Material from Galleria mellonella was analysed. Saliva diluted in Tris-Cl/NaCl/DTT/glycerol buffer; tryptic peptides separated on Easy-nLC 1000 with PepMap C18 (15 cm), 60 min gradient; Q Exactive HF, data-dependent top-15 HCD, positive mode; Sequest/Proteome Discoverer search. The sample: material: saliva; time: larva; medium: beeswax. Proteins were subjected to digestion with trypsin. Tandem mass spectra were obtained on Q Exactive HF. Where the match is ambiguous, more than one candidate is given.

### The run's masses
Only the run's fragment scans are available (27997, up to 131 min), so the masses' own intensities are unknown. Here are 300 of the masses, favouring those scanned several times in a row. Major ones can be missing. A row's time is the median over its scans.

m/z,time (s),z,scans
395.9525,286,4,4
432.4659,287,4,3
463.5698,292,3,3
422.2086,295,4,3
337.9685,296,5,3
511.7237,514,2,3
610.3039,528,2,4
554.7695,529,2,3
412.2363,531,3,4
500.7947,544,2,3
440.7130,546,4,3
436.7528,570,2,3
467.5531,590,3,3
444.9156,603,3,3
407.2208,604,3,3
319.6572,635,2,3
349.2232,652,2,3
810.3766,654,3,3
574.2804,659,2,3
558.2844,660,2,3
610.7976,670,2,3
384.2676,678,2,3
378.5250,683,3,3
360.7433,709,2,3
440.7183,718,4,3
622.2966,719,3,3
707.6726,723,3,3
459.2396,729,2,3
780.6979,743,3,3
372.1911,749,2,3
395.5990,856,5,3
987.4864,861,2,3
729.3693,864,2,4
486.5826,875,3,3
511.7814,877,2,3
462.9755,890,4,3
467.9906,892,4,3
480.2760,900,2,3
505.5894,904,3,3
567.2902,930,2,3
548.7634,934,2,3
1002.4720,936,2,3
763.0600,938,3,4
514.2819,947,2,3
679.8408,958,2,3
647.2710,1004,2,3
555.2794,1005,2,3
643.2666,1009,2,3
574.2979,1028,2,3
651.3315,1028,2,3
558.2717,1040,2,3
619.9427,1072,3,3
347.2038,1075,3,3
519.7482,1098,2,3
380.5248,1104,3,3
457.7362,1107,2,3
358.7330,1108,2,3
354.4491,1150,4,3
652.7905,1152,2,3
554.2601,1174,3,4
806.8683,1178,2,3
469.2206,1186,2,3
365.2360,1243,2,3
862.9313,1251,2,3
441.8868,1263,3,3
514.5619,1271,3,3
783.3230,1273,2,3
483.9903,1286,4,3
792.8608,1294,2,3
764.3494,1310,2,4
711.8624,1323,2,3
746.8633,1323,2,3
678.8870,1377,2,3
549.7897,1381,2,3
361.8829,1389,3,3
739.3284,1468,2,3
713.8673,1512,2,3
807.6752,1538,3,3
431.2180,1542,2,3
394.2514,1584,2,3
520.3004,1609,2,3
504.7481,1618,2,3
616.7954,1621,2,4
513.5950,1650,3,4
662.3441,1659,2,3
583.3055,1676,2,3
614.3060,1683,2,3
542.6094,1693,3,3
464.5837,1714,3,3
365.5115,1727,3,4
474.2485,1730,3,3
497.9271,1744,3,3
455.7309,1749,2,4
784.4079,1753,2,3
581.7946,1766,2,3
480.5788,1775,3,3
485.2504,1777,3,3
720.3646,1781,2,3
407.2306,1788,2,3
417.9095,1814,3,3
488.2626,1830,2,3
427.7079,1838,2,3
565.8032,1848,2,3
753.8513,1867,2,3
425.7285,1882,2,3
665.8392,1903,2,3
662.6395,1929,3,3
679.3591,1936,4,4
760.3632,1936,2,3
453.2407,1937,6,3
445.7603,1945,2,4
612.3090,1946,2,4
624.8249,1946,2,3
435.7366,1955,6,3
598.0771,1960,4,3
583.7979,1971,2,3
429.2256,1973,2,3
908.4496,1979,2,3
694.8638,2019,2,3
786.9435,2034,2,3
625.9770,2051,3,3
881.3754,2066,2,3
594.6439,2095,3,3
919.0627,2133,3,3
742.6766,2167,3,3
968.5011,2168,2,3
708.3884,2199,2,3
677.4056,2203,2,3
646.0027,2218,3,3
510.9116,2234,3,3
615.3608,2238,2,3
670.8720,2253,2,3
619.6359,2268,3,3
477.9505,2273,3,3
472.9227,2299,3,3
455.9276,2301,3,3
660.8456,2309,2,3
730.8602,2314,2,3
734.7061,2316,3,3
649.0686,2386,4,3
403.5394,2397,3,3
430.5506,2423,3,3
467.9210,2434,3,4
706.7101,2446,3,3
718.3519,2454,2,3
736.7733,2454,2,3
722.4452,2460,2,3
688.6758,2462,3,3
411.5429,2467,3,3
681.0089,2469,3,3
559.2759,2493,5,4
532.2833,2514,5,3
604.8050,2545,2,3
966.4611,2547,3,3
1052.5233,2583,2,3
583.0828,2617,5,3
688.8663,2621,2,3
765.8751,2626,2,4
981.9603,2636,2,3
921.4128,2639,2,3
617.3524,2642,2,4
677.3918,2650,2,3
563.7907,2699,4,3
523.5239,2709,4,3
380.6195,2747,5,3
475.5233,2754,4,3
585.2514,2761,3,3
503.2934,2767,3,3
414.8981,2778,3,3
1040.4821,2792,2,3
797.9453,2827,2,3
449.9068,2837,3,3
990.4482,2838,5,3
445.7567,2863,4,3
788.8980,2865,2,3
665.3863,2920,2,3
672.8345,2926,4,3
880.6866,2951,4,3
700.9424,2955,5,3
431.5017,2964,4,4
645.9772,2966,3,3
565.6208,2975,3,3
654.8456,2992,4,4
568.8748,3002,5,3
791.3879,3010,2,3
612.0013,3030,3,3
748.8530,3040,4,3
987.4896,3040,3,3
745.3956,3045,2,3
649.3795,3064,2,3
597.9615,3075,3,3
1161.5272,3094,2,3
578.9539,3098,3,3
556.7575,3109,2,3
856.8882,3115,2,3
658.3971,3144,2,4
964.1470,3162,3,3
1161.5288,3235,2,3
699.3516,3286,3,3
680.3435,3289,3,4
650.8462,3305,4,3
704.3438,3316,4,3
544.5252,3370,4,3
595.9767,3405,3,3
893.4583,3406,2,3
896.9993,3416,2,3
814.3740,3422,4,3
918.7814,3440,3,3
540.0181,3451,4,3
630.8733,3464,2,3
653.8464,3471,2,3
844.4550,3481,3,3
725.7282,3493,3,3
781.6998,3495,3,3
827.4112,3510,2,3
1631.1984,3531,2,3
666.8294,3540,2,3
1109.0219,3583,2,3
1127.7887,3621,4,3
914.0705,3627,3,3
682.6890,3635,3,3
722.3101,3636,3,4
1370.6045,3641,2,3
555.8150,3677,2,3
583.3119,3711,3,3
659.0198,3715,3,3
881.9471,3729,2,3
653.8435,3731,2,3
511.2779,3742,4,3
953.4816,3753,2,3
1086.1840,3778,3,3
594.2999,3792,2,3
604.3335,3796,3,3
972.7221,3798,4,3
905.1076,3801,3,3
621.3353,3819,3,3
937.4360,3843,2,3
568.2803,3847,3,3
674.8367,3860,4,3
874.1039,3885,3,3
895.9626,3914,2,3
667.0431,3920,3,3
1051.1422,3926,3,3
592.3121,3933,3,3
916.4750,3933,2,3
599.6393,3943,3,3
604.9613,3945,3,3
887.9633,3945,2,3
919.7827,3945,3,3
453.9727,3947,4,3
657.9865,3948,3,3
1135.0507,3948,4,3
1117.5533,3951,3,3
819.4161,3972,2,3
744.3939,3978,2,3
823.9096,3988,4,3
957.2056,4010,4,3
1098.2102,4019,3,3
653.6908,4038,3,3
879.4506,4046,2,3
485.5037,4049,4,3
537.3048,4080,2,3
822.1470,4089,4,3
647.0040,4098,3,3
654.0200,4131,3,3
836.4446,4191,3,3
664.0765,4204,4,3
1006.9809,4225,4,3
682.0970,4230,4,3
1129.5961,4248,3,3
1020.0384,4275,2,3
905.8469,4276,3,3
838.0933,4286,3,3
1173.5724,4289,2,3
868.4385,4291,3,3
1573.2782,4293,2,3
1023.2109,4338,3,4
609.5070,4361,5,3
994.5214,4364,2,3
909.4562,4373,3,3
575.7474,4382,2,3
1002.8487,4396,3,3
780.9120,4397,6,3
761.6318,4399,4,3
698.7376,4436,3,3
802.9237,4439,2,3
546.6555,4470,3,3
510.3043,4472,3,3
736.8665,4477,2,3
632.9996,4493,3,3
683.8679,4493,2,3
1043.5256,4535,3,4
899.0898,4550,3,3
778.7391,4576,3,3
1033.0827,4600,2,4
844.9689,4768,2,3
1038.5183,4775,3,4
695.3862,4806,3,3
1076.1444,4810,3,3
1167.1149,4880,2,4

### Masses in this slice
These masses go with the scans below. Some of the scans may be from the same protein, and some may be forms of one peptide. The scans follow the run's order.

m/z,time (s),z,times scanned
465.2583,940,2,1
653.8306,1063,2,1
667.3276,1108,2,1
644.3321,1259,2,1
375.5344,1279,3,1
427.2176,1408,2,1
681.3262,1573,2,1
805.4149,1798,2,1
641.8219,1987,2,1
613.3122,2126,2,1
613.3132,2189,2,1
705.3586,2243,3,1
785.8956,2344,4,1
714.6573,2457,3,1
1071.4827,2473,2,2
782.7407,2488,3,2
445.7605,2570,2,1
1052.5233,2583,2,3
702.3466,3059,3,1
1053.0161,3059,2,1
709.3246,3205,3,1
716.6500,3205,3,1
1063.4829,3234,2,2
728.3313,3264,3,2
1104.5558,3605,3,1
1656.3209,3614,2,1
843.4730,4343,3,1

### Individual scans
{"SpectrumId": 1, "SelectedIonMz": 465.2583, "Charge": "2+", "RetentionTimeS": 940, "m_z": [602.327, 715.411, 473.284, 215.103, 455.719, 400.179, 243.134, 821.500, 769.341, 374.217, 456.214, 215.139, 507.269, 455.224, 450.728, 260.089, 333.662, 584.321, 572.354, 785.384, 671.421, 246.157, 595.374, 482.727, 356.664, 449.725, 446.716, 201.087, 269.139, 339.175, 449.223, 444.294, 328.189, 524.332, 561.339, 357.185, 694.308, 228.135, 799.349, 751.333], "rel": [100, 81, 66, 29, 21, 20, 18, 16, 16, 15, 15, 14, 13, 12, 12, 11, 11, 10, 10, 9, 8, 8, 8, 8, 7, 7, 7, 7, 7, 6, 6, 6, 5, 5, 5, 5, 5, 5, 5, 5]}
Explained peaks: 246.157 y2, 374.217 y3, 473.284 y4, 602.327 y5, 715.411 y6, 215.103 b2, 328.189 b3, 357.185 y3-NH3, 584.321 y5-H2O, 215.139 int(IE-CO), 228.135 int(VQ), 243.134 int(IE)
Top hit: DVIEVQAR
Assignment confidence: 99%
From: Odorant-binding protein (OBP7, A0A6G6C234)

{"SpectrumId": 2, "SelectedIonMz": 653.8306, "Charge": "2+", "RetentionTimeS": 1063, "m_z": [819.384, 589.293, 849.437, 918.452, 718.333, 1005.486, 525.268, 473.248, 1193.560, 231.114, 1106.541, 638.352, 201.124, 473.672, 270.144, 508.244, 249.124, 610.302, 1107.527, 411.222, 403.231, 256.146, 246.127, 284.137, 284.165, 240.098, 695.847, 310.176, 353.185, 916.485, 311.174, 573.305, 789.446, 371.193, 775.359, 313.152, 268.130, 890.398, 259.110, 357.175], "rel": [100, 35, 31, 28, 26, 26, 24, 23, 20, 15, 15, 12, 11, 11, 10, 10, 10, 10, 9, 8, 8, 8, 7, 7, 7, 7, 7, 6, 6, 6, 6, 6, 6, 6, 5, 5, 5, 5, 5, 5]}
Explained peaks: 403.231 y3, 589.293 y5, 718.333 y6, 819.384 y7, 918.452 y8, 1005.486 y9, 1106.541 y10, 1193.560 y11, 201.124 b2, 284.165 b3-H2O, 371.193 b4-H2O
Top hit: LSTSVTEGEVER
Assignment confidence: 99%
From: Mitochondrial-processing peptidase subunit beta (LOC113518212, A0A6J1WSS6)

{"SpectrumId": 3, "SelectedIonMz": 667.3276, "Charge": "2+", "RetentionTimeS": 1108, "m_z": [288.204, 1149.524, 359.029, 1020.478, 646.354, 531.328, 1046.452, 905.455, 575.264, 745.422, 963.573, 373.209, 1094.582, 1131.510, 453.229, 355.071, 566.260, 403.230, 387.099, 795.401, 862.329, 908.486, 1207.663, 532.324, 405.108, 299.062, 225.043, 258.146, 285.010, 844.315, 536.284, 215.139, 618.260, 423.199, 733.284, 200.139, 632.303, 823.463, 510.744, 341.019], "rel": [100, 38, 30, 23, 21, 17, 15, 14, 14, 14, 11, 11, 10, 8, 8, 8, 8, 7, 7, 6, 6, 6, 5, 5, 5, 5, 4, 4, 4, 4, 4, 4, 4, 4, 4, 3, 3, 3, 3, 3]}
Explained peaks: 288.204 y2, 403.230 y3, 531.328 y4, 646.354 y5, 745.422 y6, 373.209 y6^2, 905.455 y7, 453.229 y7^2, 1020.478 y8, 510.744 y8^2, 1149.524 y9, 575.264 y9^2, 1046.452 b9, 1131.510 y9-H2O, 566.260 y9-H2O^2, 387.099 int(EDC(cam)-H2O), 405.108 int(EDC(cam))
Top hit: AIEDC(cam)VDKDIR
Assignment confidence: 99%
From: Odorant-binding protein (OBP7, A0A6G6C234)

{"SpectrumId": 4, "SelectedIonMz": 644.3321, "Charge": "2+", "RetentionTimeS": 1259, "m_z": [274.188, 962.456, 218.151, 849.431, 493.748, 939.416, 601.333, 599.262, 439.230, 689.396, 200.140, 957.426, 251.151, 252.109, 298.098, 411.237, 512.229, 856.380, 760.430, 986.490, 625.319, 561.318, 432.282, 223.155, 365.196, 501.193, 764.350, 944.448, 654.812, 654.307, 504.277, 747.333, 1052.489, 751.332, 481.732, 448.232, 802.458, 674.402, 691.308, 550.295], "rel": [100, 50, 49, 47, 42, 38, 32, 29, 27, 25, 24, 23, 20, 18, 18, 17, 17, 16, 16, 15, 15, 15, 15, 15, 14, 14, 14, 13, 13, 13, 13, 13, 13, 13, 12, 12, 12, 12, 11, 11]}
Explained peaks: 218.151 y2, 432.282 y4, 689.396 y6, 849.431 y7, 986.490 y8, 493.748 y8^2, 550.295 y9^2, 439.230 b4, 599.262 b5, 856.380 b7, 957.426 b8, 200.140 y2-H2O, 939.416 b8-H2O, 411.237 a4, 512.229 int(TLHC(cam))
Top hit: STLHC(cam)WATIAK
Assignment confidence: 99%
From: ADP/ATP translocase (AAC, A0A3G1T198)

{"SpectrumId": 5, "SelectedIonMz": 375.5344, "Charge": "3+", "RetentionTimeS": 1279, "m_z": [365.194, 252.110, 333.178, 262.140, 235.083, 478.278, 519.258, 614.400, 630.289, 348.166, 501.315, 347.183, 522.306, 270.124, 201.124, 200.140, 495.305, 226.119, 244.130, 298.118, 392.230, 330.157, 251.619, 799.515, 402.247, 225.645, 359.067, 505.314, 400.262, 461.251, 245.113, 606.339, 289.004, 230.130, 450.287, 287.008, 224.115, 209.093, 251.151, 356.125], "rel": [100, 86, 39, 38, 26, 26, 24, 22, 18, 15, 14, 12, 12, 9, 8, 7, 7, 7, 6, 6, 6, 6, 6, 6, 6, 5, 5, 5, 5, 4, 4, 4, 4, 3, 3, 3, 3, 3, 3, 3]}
Explained peaks: 262.140 y2, 333.178 y3, 519.258 y4, 252.110 b2, 365.194 b3, 478.278 b4, 606.339 b5, 244.130 y2-H2O, 245.113 y2-NH3, 251.619 y4-NH3^2, 630.289 y5-NH3, 235.083 b2-NH3, 347.183 b3-H2O, 348.166 b3-NH3, 461.251 b4-NH3, 224.115 a2, 450.287 a4, 251.151 int(HL)
Top hit: NHLLQWADK
Assignment confidence: 99%
From: Odorant-binding protein (OBP7, A0A6G6C234)

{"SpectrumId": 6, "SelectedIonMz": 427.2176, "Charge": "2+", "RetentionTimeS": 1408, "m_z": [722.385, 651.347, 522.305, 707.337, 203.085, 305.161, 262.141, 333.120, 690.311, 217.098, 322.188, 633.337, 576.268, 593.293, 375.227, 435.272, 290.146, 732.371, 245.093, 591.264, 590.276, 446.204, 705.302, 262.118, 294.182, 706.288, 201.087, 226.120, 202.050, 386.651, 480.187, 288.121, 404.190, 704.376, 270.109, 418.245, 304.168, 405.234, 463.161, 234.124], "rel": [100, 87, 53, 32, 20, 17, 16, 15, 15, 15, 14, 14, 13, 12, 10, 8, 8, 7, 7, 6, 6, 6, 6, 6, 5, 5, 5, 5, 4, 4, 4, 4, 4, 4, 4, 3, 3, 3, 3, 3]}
Explained peaks: 322.188 y2, 435.272 y3, 522.305 y4, 651.347 y5, 722.385 y6, 203.085 b2, 305.161 y2-NH3, 418.245 y3-NH3, 633.337 y5-H2O, 704.376 y6-H2O, 201.087 int(AE), 270.109 int(AES-H2O), 288.121 int(AES)
Top hit: MAESLFR
Assignment confidence: 99%
From: 27 kDa hemolymph protein (P83632)

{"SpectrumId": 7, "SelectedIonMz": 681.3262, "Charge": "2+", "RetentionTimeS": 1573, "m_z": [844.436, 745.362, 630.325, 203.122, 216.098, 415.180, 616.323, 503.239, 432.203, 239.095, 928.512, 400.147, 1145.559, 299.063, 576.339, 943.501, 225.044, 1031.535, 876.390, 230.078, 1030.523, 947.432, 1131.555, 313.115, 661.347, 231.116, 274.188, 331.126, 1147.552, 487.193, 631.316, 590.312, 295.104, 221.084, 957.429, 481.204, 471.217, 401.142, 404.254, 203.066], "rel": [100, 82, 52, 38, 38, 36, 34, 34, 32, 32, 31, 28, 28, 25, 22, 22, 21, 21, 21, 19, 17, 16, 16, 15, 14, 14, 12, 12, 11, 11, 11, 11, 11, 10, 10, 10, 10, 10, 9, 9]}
Explained peaks: 432.203 y3, 503.239 y4, 616.323 y5, 745.362 y6, 844.436 y7, 943.501 y8, 1030.523 y9, 1145.559 y10, 216.098 b2, 331.126 b3, 415.180 y3-NH3, 313.115 b3-H2O, 400.147 b4-H2O, 203.066 int(DS), 1031.535 y9 M+1
Top hit: NTDSVVELAPC(cam)R with an M+1 precursor
Assignment confidence: 90%
From: Mitochondrial-processing peptidase subunit beta (LOC113518212, A0A6J1WSS6)

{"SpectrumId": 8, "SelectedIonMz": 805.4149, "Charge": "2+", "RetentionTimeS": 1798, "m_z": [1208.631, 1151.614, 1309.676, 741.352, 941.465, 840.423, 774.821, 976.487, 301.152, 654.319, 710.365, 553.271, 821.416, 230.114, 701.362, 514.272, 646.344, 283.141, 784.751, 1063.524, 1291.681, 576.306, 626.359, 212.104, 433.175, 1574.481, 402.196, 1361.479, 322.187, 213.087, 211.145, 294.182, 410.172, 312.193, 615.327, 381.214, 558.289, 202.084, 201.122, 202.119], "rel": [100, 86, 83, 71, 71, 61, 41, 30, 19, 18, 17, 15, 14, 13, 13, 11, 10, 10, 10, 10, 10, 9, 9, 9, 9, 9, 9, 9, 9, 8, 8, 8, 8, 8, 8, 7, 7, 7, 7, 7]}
Explained peaks: 322.187 y2, 553.271 y5, 654.319 y6, 741.352 y7, 840.423 y8, 941.465 y9, 1151.614 y11, 576.306 y11^2, 1208.631 y12, 1309.676 y13, 301.152 b3, 402.196 b4, 1291.681 y13-H2O, 646.344 y13-H2O^2, 710.365 y14-H2O^2, 283.141 b3-H2O, 201.122 int(TV), 202.119 int(QT-CO), 211.145 int(PL), 212.104 int(QT-H2O), 230.114 int(QT), 294.182 int(PLT-H2O), 312.193 int(PLT)
Top hit: TAQTGPLTVSTSGSFR
Assignment confidence: 95%
From: Carboxylic ester hydrolase (LOC113509368, A0A6J1W716)

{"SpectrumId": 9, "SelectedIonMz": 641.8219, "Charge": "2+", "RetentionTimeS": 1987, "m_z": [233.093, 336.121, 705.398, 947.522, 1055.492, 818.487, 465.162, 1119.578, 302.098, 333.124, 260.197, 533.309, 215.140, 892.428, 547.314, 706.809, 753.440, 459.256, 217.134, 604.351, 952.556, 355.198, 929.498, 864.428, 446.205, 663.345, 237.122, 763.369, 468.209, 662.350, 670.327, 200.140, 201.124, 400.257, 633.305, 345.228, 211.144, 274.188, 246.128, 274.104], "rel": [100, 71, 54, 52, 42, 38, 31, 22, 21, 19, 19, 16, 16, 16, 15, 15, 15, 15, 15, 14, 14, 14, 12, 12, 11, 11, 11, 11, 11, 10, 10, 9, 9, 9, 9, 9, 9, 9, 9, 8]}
Explained peaks: 260.197 y2, 533.309 y4, 604.351 y5, 705.398 y6, 818.487 y7, 947.522 y8, 1119.578 y9, 336.121 b2, 465.162 b3, 633.305 parent-NH3^2, 215.140 int(LT), 274.104 int(D(cam)E-CO), 302.098 int(D(cam)E), 333.124 int(TAC(cam)), 446.205 int(LTAC(cam))
Top hit: YD(cam)ELTAC(cam)IIK
Assignment confidence: 85%
Next best: (cam)-YDELTAC(cam)IIK [5%]
Positional isomers that this scan does not fully resolve.
From: 27 kDa hemolymph protein (P83632)

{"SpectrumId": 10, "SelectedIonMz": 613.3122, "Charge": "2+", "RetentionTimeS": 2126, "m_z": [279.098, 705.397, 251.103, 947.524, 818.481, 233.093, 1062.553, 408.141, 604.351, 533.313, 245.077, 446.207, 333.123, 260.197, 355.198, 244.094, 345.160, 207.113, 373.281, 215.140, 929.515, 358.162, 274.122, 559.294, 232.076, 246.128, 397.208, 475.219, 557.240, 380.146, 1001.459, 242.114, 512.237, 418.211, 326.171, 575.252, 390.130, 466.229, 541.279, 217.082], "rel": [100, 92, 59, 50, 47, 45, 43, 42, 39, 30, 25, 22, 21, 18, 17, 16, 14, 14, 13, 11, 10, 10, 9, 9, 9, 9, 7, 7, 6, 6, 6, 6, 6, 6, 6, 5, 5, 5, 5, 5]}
Against scan 9, this peptide measures about 57.02 Da lighter. Recurring here: that scan's y2, y4, y5, y6, y7 and y8. Shifted by that mass: scan 9's b2 to 279.098, b3 to 408.141, y9 to 1062.553.
Explained peaks: 260.197 y2, 373.281 y3, 533.313 y4, 604.351 y5, 705.397 y6, 818.481 y7, 947.524 y8, 1062.553 y9, 279.098 b2, 408.141 b3, 929.515 y8-H2O, 390.130 b3-H2O, 251.103 a2, 380.146 a3, 215.140 int(LT), 217.082 int(DE-CO), 232.076 int(AC(cam)), 245.077 int(DE), 246.128 int(C(cam)I-CO), 274.122 int(C(cam)I), 333.123 int(TAC(cam)), 345.160 int(AC(cam)I), 358.162 int(DEL), 446.207 int(LTAC(cam))
Top hit: YDELTAC(cam)IIK
Assignment confidence: 99%
From: 27 kDa hemolymph protein (P83632)

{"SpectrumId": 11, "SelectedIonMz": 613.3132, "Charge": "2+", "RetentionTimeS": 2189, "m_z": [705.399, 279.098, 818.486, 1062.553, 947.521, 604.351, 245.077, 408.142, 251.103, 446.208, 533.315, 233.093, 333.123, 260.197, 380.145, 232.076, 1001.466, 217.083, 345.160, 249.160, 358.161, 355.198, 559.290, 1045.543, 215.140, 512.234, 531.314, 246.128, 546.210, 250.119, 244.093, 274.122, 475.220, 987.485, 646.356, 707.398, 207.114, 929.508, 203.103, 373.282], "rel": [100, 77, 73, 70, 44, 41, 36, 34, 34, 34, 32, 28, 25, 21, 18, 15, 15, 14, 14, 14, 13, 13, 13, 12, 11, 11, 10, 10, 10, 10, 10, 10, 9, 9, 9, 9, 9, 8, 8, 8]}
Same precursor as scan 10. The peaks in common include scan 10's y2, y3, y4, y5, y6, y7, y8 and y9.
Explained peaks: 260.197 y2, 373.282 y3, 533.315 y4, 604.351 y5, 705.399 y6, 818.486 y7, 947.521 y8, 1062.553 y9, 279.098 b2, 408.142 b3, 929.508 y8-H2O, 251.103 a2, 380.145 a3, 215.140 int(LT), 217.083 int(DE-CO), 232.076 int(AC(cam)), 245.077 int(DE), 246.128 int(C(cam)I-CO), 274.122 int(C(cam)I), 333.123 int(TAC(cam)), 345.160 int(AC(cam)I), 358.161 int(DEL), 446.208 int(LTAC(cam))
Top hit: YDELTAC(cam)IIK
Assignment confidence: 99%
From: 27 kDa hemolymph protein (P83632)

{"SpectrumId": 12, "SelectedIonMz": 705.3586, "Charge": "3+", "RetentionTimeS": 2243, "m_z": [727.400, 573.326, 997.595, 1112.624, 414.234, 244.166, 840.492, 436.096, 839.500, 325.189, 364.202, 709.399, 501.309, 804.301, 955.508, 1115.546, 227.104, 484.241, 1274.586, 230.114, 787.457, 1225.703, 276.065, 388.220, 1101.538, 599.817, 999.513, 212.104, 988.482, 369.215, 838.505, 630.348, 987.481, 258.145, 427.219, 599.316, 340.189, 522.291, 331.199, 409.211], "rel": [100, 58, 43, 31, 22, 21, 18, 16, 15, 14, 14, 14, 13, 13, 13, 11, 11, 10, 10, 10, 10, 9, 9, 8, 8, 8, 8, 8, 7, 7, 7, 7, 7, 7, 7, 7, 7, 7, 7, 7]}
Explained peaks: 244.166 y2, 331.199 y3, 388.220 y4, 501.309 y5, 630.348 y6, 727.400 y7, 364.202 y7^2, 840.492 y8, 955.508 y9, 1115.546 y10, 230.114 b3, 839.500 b9, 999.513 b10, 1274.586 b12, 709.399 y7-H2O, 212.104 b3-H2O, 325.189 b4-H2O, 227.104 int(PE), 258.145 int(LGS), 276.065 int(C(cam)D), 340.189 int(IPE), 369.215 int(PISA), 436.096 int(C(cam)C(cam)D), 484.241 int(PELGS)
Top hit: GATLKPISAC(cam)C(cam)DIPELGSPK
Assignment confidence: 99%
From: Odorant-binding protein (OBP7, A0A6G6C234)

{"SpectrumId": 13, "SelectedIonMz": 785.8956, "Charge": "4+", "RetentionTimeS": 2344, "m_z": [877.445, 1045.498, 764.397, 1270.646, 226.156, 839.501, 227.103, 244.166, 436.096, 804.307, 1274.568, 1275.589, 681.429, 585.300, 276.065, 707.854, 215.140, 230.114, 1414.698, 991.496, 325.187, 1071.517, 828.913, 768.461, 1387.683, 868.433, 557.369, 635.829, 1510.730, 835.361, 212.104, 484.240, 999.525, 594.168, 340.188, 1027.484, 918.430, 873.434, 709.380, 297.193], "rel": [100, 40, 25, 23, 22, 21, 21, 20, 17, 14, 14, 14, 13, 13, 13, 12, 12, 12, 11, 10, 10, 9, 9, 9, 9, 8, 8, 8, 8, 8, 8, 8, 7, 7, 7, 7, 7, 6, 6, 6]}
Against scan 12, the neutral mass is about 1026.50 Da heavier. The peaks in common include scan 12's b3, b9, b10 and y2. Moved by the same mass, divided by the ion's charge: scan 12's y4 to 1414.698 (y13 here), y7^2 to 877.445 (y16^2 here).
Explained peaks: 244.166 y2, 835.361 y7, 1045.498 y9, 1270.646 y11, 635.829 y11^2, 1414.698 y13, 707.854 y13^2, 764.397 y14^2, 828.913 y15^2, 877.445 y16^2, 585.300 y16^3, 991.496 y18^2, 1071.517 y19^2, 230.114 b3, 681.429 b7, 768.461 b8, 839.501 b9, 999.525 b10, 1387.683 b13, 226.156 y2-H2O, 1027.484 y9-H2O, 868.433 y16-H2O^2, 212.104 b3-H2O, 325.187 b4-H2O, 215.140 int(TL), 227.103 int(PE), 276.065 int(C(cam)D), 340.188 int(IPE), 436.096 int(C(cam)C(cam)D), 484.240 int(PELGS)
Top hit: GATLKPISAC(cam)C(cam)DIPELGSPKPLTEC(cam)SNPK
Assignment confidence: 99%
From: Odorant-binding protein (OBP7, A0A6G6C234)

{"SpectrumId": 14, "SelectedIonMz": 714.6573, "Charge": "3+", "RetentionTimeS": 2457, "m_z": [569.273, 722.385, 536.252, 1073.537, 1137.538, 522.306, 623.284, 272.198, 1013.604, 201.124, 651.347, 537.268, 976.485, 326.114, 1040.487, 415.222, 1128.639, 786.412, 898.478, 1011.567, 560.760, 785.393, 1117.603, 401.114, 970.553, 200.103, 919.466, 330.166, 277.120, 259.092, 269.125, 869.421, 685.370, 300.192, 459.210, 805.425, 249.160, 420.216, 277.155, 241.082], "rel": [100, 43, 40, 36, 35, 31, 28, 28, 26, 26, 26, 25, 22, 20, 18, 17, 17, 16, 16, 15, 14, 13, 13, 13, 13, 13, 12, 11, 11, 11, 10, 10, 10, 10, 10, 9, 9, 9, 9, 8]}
Compared with scan 6, this peptide measures about 1288.53 Da heavier. Shared peaks include that scan's y4, y5 and y6.
Explained peaks: 522.306 y4, 651.347 y5, 722.385 y6, 869.421 y7, 1040.487 y9, 1137.538 y10, 569.273 y10^2, 201.124 b2, 330.166 b3, 459.210 b4, 805.425 y7-CH4SO, 919.466 y8-CH4SO, 976.485 y9-CH4SO, 1073.537 y10-CH4SO, 560.760 y10-NH3^2, 241.082 int(EE-H2O), 259.092 int(EE), 269.125 int(PGN)
Top hit: SLEEC(cam)STPTPGNM(ox)AESLFR
Assignment confidence: 99%
From: 27 kDa hemolymph protein (P83632)

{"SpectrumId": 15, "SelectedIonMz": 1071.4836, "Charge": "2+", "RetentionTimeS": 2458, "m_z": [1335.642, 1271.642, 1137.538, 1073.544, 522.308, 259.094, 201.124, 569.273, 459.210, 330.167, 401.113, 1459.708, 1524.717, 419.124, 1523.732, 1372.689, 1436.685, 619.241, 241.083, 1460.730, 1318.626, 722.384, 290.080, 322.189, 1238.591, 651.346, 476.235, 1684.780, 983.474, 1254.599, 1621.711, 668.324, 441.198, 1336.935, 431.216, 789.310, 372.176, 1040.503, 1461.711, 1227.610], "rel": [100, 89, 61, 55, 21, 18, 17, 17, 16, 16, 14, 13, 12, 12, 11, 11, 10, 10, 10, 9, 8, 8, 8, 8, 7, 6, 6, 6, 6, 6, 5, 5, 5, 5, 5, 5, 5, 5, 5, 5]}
The same neutral mass as scan 14, at another charge and at about the same time. Recurring here: scan 14's b2, b3, b4, y4, y5, y6, y10 and y10^2.
Explained peaks: 322.189 y2, 522.308 y4, 651.346 y5, 722.384 y6, 983.474 y8, 1137.538 y10, 569.273 y10^2, 1238.591 y11, 1335.642 y12, 668.324 y12^2, 1436.685 y13, 1523.732 y14, 201.124 b2, 330.167 b3, 459.210 b4, 619.241 b5, 1073.544 y10-CH4SO, 1271.642 y12-CH4SO, 1318.626 y12-NH3, 1372.689 y13-CH4SO, 441.198 b4-H2O, 789.310 b7-H2O, 431.216 a4, 241.083 int(EE-H2O), 259.094 int(EE), 290.080 int(EC(cam)), 372.176 int(LEE), 401.113 int(EEC(cam)-H2O), 419.124 int(EEC(cam))
Top hit: SLEEC(cam)STPTPGNM(ox)AESLFR
Assignment confidence: 99%
From: 27 kDa hemolymph protein (P83632)

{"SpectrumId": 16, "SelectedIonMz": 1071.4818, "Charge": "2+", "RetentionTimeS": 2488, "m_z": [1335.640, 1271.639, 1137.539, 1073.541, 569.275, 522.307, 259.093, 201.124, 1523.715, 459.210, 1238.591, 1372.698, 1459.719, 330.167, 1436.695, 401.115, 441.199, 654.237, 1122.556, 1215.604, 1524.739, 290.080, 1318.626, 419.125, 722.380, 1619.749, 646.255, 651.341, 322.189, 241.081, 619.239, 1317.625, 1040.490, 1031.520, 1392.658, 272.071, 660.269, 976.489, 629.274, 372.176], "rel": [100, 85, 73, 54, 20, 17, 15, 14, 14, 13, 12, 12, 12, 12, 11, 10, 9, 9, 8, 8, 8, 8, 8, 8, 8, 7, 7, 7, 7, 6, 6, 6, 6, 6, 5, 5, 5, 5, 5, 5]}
Same neutral mass as scan 14, at another charge. The peaks in common include scan 14's b3, b4, y4, y5, y6, y9, y10 and y10^2.
Explained peaks: 322.189 y2, 522.307 y4, 651.341 y5, 722.380 y6, 1040.490 y9, 1137.539 y10, 569.275 y10^2, 1238.591 y11, 1335.640 y12, 1436.695 y13, 1523.715 y14, 201.124 b2, 330.167 b3, 459.210 b4, 619.239 b5, 976.489 y9-CH4SO, 1073.541 y10-CH4SO, 1271.639 y12-CH4SO, 1317.625 y12-H2O, 1318.626 y12-NH3, 1372.698 y13-CH4SO, 1459.719 y14-CH4SO, 1619.749 y15-CH4SO, 441.199 b4-H2O, 241.081 int(EE-H2O), 259.093 int(EE), 272.071 int(EC(cam)-H2O), 290.080 int(EC(cam)), 372.176 int(LEE), 401.115 int(EEC(cam)-H2O), 419.125 int(EEC(cam))
Top hit: SLEEC(cam)STPTPGNM(ox)AESLFR
Assignment confidence: 99%
From: 27 kDa hemolymph protein (P83632)

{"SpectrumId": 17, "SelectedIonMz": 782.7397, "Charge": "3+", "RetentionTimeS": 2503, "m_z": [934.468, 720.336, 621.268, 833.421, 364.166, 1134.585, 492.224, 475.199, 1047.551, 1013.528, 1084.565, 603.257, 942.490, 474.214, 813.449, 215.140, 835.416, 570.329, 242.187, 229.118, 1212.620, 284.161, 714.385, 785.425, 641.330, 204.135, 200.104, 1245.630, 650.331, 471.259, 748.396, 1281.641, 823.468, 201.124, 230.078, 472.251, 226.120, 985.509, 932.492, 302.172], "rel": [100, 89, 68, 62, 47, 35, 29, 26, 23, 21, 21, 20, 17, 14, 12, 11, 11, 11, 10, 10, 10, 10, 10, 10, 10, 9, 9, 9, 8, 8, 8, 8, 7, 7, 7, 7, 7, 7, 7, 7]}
Explained peaks: 204.135 y2, 364.166 y3, 492.224 y4, 621.268 y5, 720.336 y6, 833.421 y7, 934.468 y8, 1047.551 y9, 1134.585 y10, 242.187 b2, 471.259 b4, 570.329 b5, 714.385 b7, 813.449 b8, 942.490 b9, 1013.528 b10, 1084.565 b11, 1212.620 b12, 650.331 b13^2, 474.214 y4-H2O, 475.199 y4-NH3, 603.257 y5-H2O, 1281.641 b13-H2O, 641.330 b13-H2O^2, 748.396 b15-H2O^2, 200.104 int(AQ), 201.124 int(SL), 215.140 int(LT), 229.118 int(VE), 230.078 int(NN(deam)), 284.161 int(SLT-H2O), 302.172 int(SLT)
Top hit: LKNN(deam)VGSVEAAQSLTLVEQC(cam)GK
Assignment confidence: 50%
Next best: LKN(deam)NVGSVEAAQSLTLVEQC(cam)GK [45%]
Positional isomers that this scan does not fully resolve.
From: 27 kDa hemolymph protein (P83632)

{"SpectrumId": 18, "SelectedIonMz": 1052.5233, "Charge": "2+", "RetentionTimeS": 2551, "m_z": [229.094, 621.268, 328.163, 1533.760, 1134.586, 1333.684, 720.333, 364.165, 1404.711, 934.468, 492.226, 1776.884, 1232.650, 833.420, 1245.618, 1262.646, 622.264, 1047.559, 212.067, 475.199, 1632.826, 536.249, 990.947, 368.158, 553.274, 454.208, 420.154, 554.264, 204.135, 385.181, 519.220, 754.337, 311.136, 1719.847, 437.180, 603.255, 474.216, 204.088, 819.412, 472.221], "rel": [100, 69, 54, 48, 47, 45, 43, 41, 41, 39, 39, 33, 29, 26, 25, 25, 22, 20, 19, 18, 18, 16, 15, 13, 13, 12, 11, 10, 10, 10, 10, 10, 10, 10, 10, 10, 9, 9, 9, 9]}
Explained peaks: 204.135 y2, 364.165 y3, 492.226 y4, 621.268 y5, 720.333 y6, 833.420 y7, 934.468 y8, 1047.559 y9, 1134.586 y10, 1262.646 y11, 1333.684 y12, 1404.711 y13, 1533.760 y14, 1632.826 y15, 1719.847 y16, 1776.884 y17, 229.094 b2, 328.163 b3, 385.181 b4, 472.221 b5, 474.216 y4-H2O, 475.199 y4-NH3, 603.255 y5-H2O, 1245.618 y11-NH3, 212.067 b2-NH3, 311.136 b3-NH3, 368.158 b4-NH3, 454.208 b5-H2O, 553.274 b6-H2O, 554.264 b6-NH3, 754.337 b8-NH3
Top hit: NNVGSVEAAQSLTLVEQC(cam)GK
Assignment confidence: 99%
From: 27 kDa hemolymph protein (P83632)

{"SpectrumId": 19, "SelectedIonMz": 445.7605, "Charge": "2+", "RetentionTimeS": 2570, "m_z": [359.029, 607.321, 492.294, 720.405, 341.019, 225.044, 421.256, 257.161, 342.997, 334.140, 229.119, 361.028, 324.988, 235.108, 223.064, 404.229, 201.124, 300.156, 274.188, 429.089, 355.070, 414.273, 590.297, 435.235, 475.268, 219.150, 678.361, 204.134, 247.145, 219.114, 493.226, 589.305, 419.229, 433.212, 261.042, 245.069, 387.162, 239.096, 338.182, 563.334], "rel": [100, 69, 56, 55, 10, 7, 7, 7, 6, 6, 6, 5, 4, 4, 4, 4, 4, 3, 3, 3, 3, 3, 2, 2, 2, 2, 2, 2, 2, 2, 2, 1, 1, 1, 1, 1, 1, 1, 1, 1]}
Explained peaks: 274.188 y2, 421.256 y3, 492.294 y4, 607.321 y5, 720.405 y6, 257.161 y2-NH3, 404.229 y3-NH3, 475.268 y4-NH3, 589.305 y5-H2O, 590.297 y5-NH3, 201.124 int(ID-CO), 219.114 int(AF), 219.150 int(FV-CO), 229.119 int(ID), 247.145 int(FV), 300.156 int(IDA), 334.140 int(DAF), 433.212 int(DAFV)
Top hit: GIIDAFVR
Assignment confidence: 99%
From: ADP/ATP translocase (AAC, A0A3G1T198)

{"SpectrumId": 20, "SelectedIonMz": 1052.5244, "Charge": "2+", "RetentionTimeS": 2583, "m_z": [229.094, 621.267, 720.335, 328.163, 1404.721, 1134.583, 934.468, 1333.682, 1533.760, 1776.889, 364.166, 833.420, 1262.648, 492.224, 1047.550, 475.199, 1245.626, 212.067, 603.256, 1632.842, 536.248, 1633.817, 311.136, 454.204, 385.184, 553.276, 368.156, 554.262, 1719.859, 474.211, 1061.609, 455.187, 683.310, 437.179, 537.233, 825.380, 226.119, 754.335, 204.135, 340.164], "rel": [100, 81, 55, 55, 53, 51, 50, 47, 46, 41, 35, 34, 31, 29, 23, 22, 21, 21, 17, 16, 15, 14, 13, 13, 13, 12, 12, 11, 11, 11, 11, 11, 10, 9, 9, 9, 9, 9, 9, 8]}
Same precursor as scan 18. Shared peaks include scan 18's y10, y11, y12, y13, y14, y15, y16 and y17.
Explained peaks: 204.135 y2, 364.166 y3, 492.224 y4, 621.267 y5, 720.335 y6, 833.420 y7, 934.468 y8, 1047.550 y9, 1134.583 y10, 1262.648 y11, 1333.682 y12, 1404.721 y13, 1533.760 y14, 1632.842 y15, 1719.859 y16, 1776.889 y17, 229.094 b2, 328.163 b3, 385.184 b4, 474.211 y4-H2O, 475.199 y4-NH3, 603.256 y5-H2O, 1245.626 y11-NH3, 212.067 b2-NH3, 311.136 b3-NH3, 368.156 b4-NH3, 454.204 b5-H2O, 455.187 b5-NH3, 553.276 b6-H2O, 554.262 b6-NH3, 754.335 b8-NH3, 825.380 b9-NH3
Top hit: NNVGSVEAAQSLTLVEQC(cam)GK
Assignment confidence: 99%
From: 27 kDa hemolymph protein (P83632)

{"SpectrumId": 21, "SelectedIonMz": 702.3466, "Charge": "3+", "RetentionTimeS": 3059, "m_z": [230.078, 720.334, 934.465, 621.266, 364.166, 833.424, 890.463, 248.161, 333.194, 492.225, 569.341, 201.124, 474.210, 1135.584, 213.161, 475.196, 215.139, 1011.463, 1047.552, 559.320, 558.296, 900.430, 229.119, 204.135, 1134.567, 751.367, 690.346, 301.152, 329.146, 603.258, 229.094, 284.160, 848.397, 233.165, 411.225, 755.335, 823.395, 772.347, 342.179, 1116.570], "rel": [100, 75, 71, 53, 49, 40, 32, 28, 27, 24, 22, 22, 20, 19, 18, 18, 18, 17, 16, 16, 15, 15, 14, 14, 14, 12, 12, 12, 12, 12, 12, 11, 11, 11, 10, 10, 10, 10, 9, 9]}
Relative to scan 20, the neutral mass is about 0.98 Da heavier. Recurring here: that scan's y2, y3, y4, y5, y6, y7, y8 and y9. Moved by the same mass: scan 20's b2 to 230.078, b3 to 329.146.
Explained peaks: 204.135 y2, 364.166 y3, 492.225 y4, 621.266 y5, 720.334 y6, 833.424 y7, 934.465 y8, 1047.552 y9, 230.078 b2, 329.146 b3, 772.347 b8, 474.210 y4-H2O, 475.196 y4-NH3, 603.258 y5-H2O, 1116.570 y10-H2O, 301.152 a3, 201.124 int(SL), 213.161 int(LV), 215.139 int(LT), 229.119 int(VE)
Top hit: N(deam)NVGSVEAAQSLTLVEQC(cam)GK
Assignment confidence: 55%
Next best: NN(deam)VGSVEAAQSLTLVEQC(cam)GK [40%]
Positional isomers that this scan does not fully resolve.
From: 27 kDa hemolymph protein (P83632)

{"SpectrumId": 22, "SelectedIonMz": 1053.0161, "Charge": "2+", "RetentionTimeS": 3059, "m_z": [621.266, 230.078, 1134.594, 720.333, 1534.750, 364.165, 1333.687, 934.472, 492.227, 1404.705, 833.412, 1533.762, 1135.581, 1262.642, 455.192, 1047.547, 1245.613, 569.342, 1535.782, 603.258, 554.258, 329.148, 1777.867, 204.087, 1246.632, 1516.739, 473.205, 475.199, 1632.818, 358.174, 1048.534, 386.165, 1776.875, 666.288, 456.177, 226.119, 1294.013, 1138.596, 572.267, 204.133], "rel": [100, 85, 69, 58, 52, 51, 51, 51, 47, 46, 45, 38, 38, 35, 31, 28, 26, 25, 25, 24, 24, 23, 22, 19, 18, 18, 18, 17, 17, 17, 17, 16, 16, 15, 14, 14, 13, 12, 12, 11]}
Against scan 20, the neutral mass is about 0.98 Da heavier. Recurring here: that scan's y9, y10, y11, y12, y13, y14, y15 and y17. Moved by the same mass: scan 20's b2 to 230.078, b3 to 329.148, b4 to 386.165.
Explained peaks: 204.133 y2, 364.165 y3, 492.227 y4, 621.266 y5, 720.333 y6, 833.412 y7, 934.472 y8, 1047.547 y9, 1134.594 y10, 1262.642 y11, 1333.687 y12, 1404.705 y13, 1533.762 y14, 1632.818 y15, 1776.875 y17, 230.078 b2, 329.148 b3, 386.165 b4, 473.205 b5, 572.267 b6, 475.199 y4-NH3, 603.258 y5-H2O, 1245.613 y11-NH3, 1516.739 y14-NH3, 455.192 b5-H2O, 456.177 b5-NH3, 554.258 b6-H2O, 358.174 a4, 1777.867 y17 M+1
Top hit: NN(deam)VGSVEAAQSLTLVEQC(cam)GK
Assignment confidence: 60%
Next best: N(deam)NVGSVEAAQSLTLVEQC(cam)GK [35%]
Positional isomers that this scan does not fully resolve.
From: 27 kDa hemolymph protein (P83632)

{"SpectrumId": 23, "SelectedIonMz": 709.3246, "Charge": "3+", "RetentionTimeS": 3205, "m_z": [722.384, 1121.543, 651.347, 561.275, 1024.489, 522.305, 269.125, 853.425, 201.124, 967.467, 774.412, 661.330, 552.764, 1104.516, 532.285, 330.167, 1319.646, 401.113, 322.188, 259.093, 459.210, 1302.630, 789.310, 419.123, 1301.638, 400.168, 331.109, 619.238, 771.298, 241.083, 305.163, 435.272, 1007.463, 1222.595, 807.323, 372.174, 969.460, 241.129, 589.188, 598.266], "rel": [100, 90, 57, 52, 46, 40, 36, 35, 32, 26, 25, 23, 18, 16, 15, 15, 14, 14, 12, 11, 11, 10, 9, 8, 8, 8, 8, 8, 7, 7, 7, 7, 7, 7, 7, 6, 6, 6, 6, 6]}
Compared with scan 16, this peptide measures about 16.00 Da lighter. Shared peaks include scan 16's b2, b3, b4, b5, y2, y4, y5 and y6. Moved by the same mass, divided by the ion's charge: scan 16's y9 to 1024.489, y10 to 1121.543, y10^2 to 561.275, y11 to 1222.595, y12 to 1319.646.
Explained peaks: 322.188 y2, 435.272 y3, 522.305 y4, 651.347 y5, 722.384 y6, 853.425 y7, 967.467 y8, 1024.489 y9, 1121.543 y10, 561.275 y10^2, 1222.595 y11, 1319.646 y12, 201.124 b2, 330.167 b3, 459.210 b4, 619.238 b5, 807.323 b7, 305.163 y2-NH3, 1007.463 y9-NH3, 1104.516 y10-NH3, 552.764 y10-NH3^2, 1301.638 y12-H2O, 789.310 b7-H2O, 241.083 int(EE-H2O), 259.093 int(EE), 269.125 int(PGN), 400.168 int(PGNM), 401.113 int(EEC(cam)-H2O), 419.123 int(EEC(cam)), 598.266 int(PTPGNM)
Top hit: SLEEC(cam)STPTPGNMAESLFR
Assignment confidence: 99%
From: 27 kDa hemolymph protein (P83632)

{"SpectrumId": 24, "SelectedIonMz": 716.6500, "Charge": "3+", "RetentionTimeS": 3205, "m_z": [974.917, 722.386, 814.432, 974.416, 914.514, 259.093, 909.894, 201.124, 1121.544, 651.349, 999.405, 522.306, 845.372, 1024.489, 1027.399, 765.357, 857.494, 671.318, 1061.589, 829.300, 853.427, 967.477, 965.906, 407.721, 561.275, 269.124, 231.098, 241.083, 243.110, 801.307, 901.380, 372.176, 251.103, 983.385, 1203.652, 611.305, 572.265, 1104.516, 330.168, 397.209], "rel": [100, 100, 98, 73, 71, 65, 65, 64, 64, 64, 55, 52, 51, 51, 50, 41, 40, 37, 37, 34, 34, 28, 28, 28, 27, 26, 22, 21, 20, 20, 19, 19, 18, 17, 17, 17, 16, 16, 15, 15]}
Explained peaks: none
Top hit: unidentified

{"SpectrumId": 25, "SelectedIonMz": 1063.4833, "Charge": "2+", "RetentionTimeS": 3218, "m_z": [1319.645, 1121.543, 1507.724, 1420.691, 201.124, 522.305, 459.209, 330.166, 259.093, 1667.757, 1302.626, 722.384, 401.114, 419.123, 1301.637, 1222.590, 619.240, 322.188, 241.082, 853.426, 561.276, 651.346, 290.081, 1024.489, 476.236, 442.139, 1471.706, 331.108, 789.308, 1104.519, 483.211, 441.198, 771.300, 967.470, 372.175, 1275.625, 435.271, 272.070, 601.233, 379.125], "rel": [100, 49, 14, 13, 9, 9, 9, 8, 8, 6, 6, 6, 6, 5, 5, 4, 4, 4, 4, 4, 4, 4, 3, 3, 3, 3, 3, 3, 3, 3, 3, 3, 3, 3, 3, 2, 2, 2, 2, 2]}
Same neutral mass as scan 23, in a different charge state and at about the same time. Shared peaks include that scan's y6, y7, y8, y9, y10, y10^2, y11 and y12.
Explained peaks: 322.188 y2, 435.271 y3, 522.305 y4, 651.346 y5, 722.384 y6, 853.426 y7, 967.470 y8, 1024.489 y9, 1121.543 y10, 561.276 y10^2, 1222.590 y11, 1319.645 y12, 1420.691 y13, 1507.724 y14, 1667.757 y15, 201.124 b2, 330.166 b3, 459.209 b4, 619.240 b5, 1104.519 y10-NH3, 1301.637 y12-H2O, 1302.626 y12-NH3, 441.198 b4-H2O, 601.233 b5-H2O, 789.308 b7-H2O, 241.082 int(EE-H2O), 259.093 int(EE), 272.070 int(EC(cam)-H2O), 290.081 int(EC(cam)), 372.175 int(LEE), 401.114 int(EEC(cam)-H2O), 419.123 int(EEC(cam))
Top hit: SLEEC(cam)STPTPGNMAESLFR
Assignment confidence: 99%
From: 27 kDa hemolymph protein (P83632)

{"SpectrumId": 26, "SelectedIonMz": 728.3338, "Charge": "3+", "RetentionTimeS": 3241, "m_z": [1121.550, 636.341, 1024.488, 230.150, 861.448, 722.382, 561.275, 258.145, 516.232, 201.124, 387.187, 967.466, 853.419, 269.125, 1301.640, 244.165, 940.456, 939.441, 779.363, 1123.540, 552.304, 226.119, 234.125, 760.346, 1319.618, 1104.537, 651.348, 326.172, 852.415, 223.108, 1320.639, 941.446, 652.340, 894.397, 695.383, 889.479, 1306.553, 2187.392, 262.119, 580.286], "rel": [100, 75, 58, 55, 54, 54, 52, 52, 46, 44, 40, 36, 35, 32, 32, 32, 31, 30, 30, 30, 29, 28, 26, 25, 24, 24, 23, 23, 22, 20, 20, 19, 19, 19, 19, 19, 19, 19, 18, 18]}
Against scan 25, the neutral mass is about 57.03 Da heavier. The peaks in common include scan 25's y5, y6, y7, y8, y9, y10 and y10^2. Shifted by that mass: that scan's b2 to 258.145, b3 to 387.187, b4 to 516.232.
Explained peaks: 651.348 y5, 326.172 y5^2, 722.382 y6, 853.419 y7, 967.466 y8, 1024.488 y9, 1121.550 y10, 561.275 y10^2, 258.145 b2, 387.187 b3, 516.232 b4, 1301.640 y12-H2O, 230.150 a2, 201.124 int(SL), 269.125 int(PGN)
Top hit: (cam)-SLEEC(cam)STPTPGNMAESLFR
Assignment confidence: 70%
From: 27 kDa hemolymph protein (P83632), if the peptide is right

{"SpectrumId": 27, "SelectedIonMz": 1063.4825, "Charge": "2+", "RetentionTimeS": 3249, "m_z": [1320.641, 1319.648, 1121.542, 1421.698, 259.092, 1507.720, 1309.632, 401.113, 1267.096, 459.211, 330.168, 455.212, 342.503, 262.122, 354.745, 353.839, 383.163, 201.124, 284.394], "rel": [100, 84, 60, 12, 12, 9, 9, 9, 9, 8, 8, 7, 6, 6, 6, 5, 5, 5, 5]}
The same neutral mass as scan 23, at another charge. The peaks in common include that scan's b2, b3, b4, y10 and y12.
Explained peaks: 1121.542 y10, 1319.648 y12, 1507.720 y14, 201.124 b2, 330.168 b3, 459.211 b4, 259.092 int(EE), 1320.641 y12 M+1
Top hit: SLEEC(cam)STPTPGNMAESLFR
Assignment confidence: 90%
From: 27 kDa hemolymph protein (P83632)

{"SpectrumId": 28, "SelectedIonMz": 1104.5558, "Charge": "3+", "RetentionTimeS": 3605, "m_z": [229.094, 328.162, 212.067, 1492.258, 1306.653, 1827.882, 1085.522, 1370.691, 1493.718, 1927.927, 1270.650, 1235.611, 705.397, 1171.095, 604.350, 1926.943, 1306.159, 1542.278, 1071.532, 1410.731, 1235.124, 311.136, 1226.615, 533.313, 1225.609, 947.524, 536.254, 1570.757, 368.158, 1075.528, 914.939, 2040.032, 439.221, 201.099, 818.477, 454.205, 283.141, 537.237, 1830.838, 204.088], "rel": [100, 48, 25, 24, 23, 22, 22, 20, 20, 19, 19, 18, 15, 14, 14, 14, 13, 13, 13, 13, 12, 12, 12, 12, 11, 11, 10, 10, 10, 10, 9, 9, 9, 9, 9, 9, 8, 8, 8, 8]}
Explained peaks: 533.313 y4, 604.350 y5, 705.397 y6, 818.477 y7, 947.524 y8, 1225.609 y10, 1410.731 y12, 1570.757 y13, 1827.882 y15, 1926.943 y16, 2040.032 y17, 1171.095 y20^2, 1235.124 y21^2, 1270.650 y22^2, 1306.159 y23^2, 1370.691 y24^2, 1492.258 y27^2, 229.094 b2, 328.162 b3, 1226.615 y21-NH3^2, 212.067 b2-NH3, 311.136 b3-NH3, 368.158 b4-NH3, 454.205 b5-H2O, 201.099 a2, 1306.653 y23^2 M+1
Top hit: NNVGSVEAAQSLTLVEQC(cam)GKYDELTAC(cam)IIK with an M+1 precursor
Assignment confidence: 99%
From: 27 kDa hemolymph protein (P83632)

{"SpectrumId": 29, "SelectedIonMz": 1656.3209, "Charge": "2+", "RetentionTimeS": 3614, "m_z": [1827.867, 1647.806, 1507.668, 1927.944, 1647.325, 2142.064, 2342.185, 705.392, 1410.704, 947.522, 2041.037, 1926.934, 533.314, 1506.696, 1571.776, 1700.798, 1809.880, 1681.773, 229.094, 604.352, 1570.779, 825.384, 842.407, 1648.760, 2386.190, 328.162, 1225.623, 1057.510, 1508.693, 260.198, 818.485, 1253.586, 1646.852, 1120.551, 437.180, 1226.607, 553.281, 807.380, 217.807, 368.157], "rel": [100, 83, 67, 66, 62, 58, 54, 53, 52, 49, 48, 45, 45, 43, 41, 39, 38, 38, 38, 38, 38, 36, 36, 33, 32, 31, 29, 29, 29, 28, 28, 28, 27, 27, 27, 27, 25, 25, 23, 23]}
Explained peaks: 260.198 y2, 533.314 y4, 604.352 y5, 705.392 y6, 818.485 y7, 947.522 y8, 1225.623 y10, 1570.779 y13, 1827.867 y15, 1926.934 y16, 229.094 b2, 328.162 b3, 842.407 b9, 1057.510 b11, 1681.773 y14-NH3, 1809.880 y15-H2O, 1226.607 y21-NH3^2, 368.157 b4-NH3, 553.281 b6-H2O, 825.384 b9-NH3, 1647.325 parent-NH3^2, 1571.776 y13 M+1, 1927.944 y16 M+1
Top hit: NNVGSVEAAQSLTLVEQC(cam)GKYDELTAC(cam)IIK with an M+1 precursor
Assignment confidence: 60%
Next best: NNVGSVEAAQSLTLVEQ(deam)C(cam)GKYDELTAC(cam)IIK [10%]
Deamidation and a 13C precursor both add about 1 Da.
From: 27 kDa hemolymph protein (P83632), if the peptide is right

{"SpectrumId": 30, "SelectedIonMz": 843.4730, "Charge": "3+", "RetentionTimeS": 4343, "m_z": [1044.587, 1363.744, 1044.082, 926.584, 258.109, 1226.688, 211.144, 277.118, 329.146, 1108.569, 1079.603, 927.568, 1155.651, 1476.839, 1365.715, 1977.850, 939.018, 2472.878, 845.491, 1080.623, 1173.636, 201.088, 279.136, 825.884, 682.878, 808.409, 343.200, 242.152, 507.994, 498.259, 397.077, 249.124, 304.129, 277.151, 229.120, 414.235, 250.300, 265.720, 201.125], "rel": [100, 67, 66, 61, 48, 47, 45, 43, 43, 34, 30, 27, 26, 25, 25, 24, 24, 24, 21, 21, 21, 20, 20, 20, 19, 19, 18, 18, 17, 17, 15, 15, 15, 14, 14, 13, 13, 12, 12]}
Explained peaks: 926.584 y8, 1155.651 y10, 1226.688 y11, 1363.744 y12, 1476.839 y13, 939.018 y17^2, 1044.082 y19^2, 1079.603 y20^2, 242.152 b3, 258.109 int(AGE), 329.146 int(AGEA), 498.259 int(PLTAD), 1044.587 y19^2 M+1
Top hit: LAGEAPLTADLLHANDALNNLLLR
Assignment confidence: 90%
From: LOW QUALITY PROTEIN: TOM1-like protein 2 (LOC113521249, A0ABM3MUG6)

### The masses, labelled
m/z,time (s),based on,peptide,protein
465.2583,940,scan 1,DVIEVQAR,OBP7
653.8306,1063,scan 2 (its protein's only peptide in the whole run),LSTSVTEGEVER,Mitochondrial-processing peptidase subunit beta (A0A6J1WSS6) (rests on one peptide)
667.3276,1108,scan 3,AIEDC(cam)VDKDIR,OBP7
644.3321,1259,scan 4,STLHC(cam)WATIAK,AAC
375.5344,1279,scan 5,NHLLQWADK,OBP7
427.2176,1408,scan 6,MAESLFR,27 kDa hemolymph protein (P83632)
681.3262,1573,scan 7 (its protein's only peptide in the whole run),NTDSVVELAPC(cam)R with an M+1 precursor,Mitochondrial-processing peptidase subunit beta (A0A6J1WSS6) (rests on one peptide)
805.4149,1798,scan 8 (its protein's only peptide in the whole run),TAQTGPLTVSTSGSFR,Carboxylic ester hydrolase (A0A6J1W716) (rests on one peptide)
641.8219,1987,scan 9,YD(cam)ELTAC(cam)IIK (site uncertain),27 kDa hemolymph protein (P83632)
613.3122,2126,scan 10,YDELTAC(cam)IIK,27 kDa hemolymph protein (P83632)
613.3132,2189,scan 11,YDELTAC(cam)IIK,27 kDa hemolymph protein (P83632)
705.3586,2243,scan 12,GATLKPISAC(cam)C(cam)DIPELGSPK,OBP7
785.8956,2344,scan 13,GATLKPISAC(cam)C(cam)DIPELGSPKPLTEC(cam)SNPK,OBP7
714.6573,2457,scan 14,SLEEC(cam)STPTPGNM(ox)AESLFR,27 kDa hemolymph protein (P83632)
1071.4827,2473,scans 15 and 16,SLEEC(cam)STPTPGNM(ox)AESLFR,27 kDa hemolymph protein (P83632)
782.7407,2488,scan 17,LKNN(deam)VGSVEAAQSLTLVEQC(cam)GK (site uncertain),27 kDa hemolymph protein (P83632)
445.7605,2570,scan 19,GIIDAFVR,AAC
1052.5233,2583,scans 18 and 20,NNVGSVEAAQSLTLVEQC(cam)GK,27 kDa hemolymph protein (P83632)
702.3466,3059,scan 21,N(deam)NVGSVEAAQSLTLVEQC(cam)GK (site uncertain),27 kDa hemolymph protein (P83632)
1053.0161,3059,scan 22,NN(deam)VGSVEAAQSLTLVEQC(cam)GK (site uncertain),27 kDa hemolymph protein (P83632)
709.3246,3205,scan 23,SLEEC(cam)STPTPGNMAESLFR,27 kDa hemolymph protein (P83632)
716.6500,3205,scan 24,not assigned,-
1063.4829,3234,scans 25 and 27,SLEEC(cam)STPTPGNMAESLFR,27 kDa hemolymph protein (P83632)
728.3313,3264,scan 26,(cam)-SLEEC(cam)STPTPGNMAESLFR (uncertain),"27 kDa hemolymph protein (P83632), if the peptide is right"
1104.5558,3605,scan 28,NNVGSVEAAQSLTLVEQC(cam)GKYDELTAC(cam)IIK with an M+1 precursor,27 kDa hemolymph protein (P83632)
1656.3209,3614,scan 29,NNVGSVEAAQSLTLVEQC(cam)GKYDELTAC(cam)IIK with an M+1 precursor (uncertain),"27 kDa hemolymph protein (P83632), if the peptide is right"
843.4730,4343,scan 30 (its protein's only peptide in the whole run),LAGEAPLTADLLHANDALNNLLLR,LOW QUALITY PROTEIN: TOM1-like protein 2 (A0ABM3MUG6) (rests on one peptide)

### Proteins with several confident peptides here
- Scans 1, 3, 5, 12 and 13: 5 peptides of Odorant-binding protein (OBP7, A0A6G6C234). These scans cover residues 18-25, 28-56, 87-95 and 106-116 of its 147 residues.
- Scans 2 and 7: 2 peptides of Mitochondrial-processing peptidase subunit beta (LOC113518212, A0A6J1WSS6). These scans cover residues 244-255 and 365-376 of its 466 residues.
- Scans 4 and 19: 2 peptides of ADP/ATP translocase (AAC, A0A3G1T198). These scans cover residues 55-62 and 255-265 of its 300 residues.
- Scans 6, 9, 10, 11, 14, 15, 16, 17, 18, 20, 21, 22, 23, 25, 27 and 28: 6 peptides of 27 kDa hemolymph protein (P83632). These scans cover residues 170-220 of its 236 residues. Scans 26 and 29 may belong here too.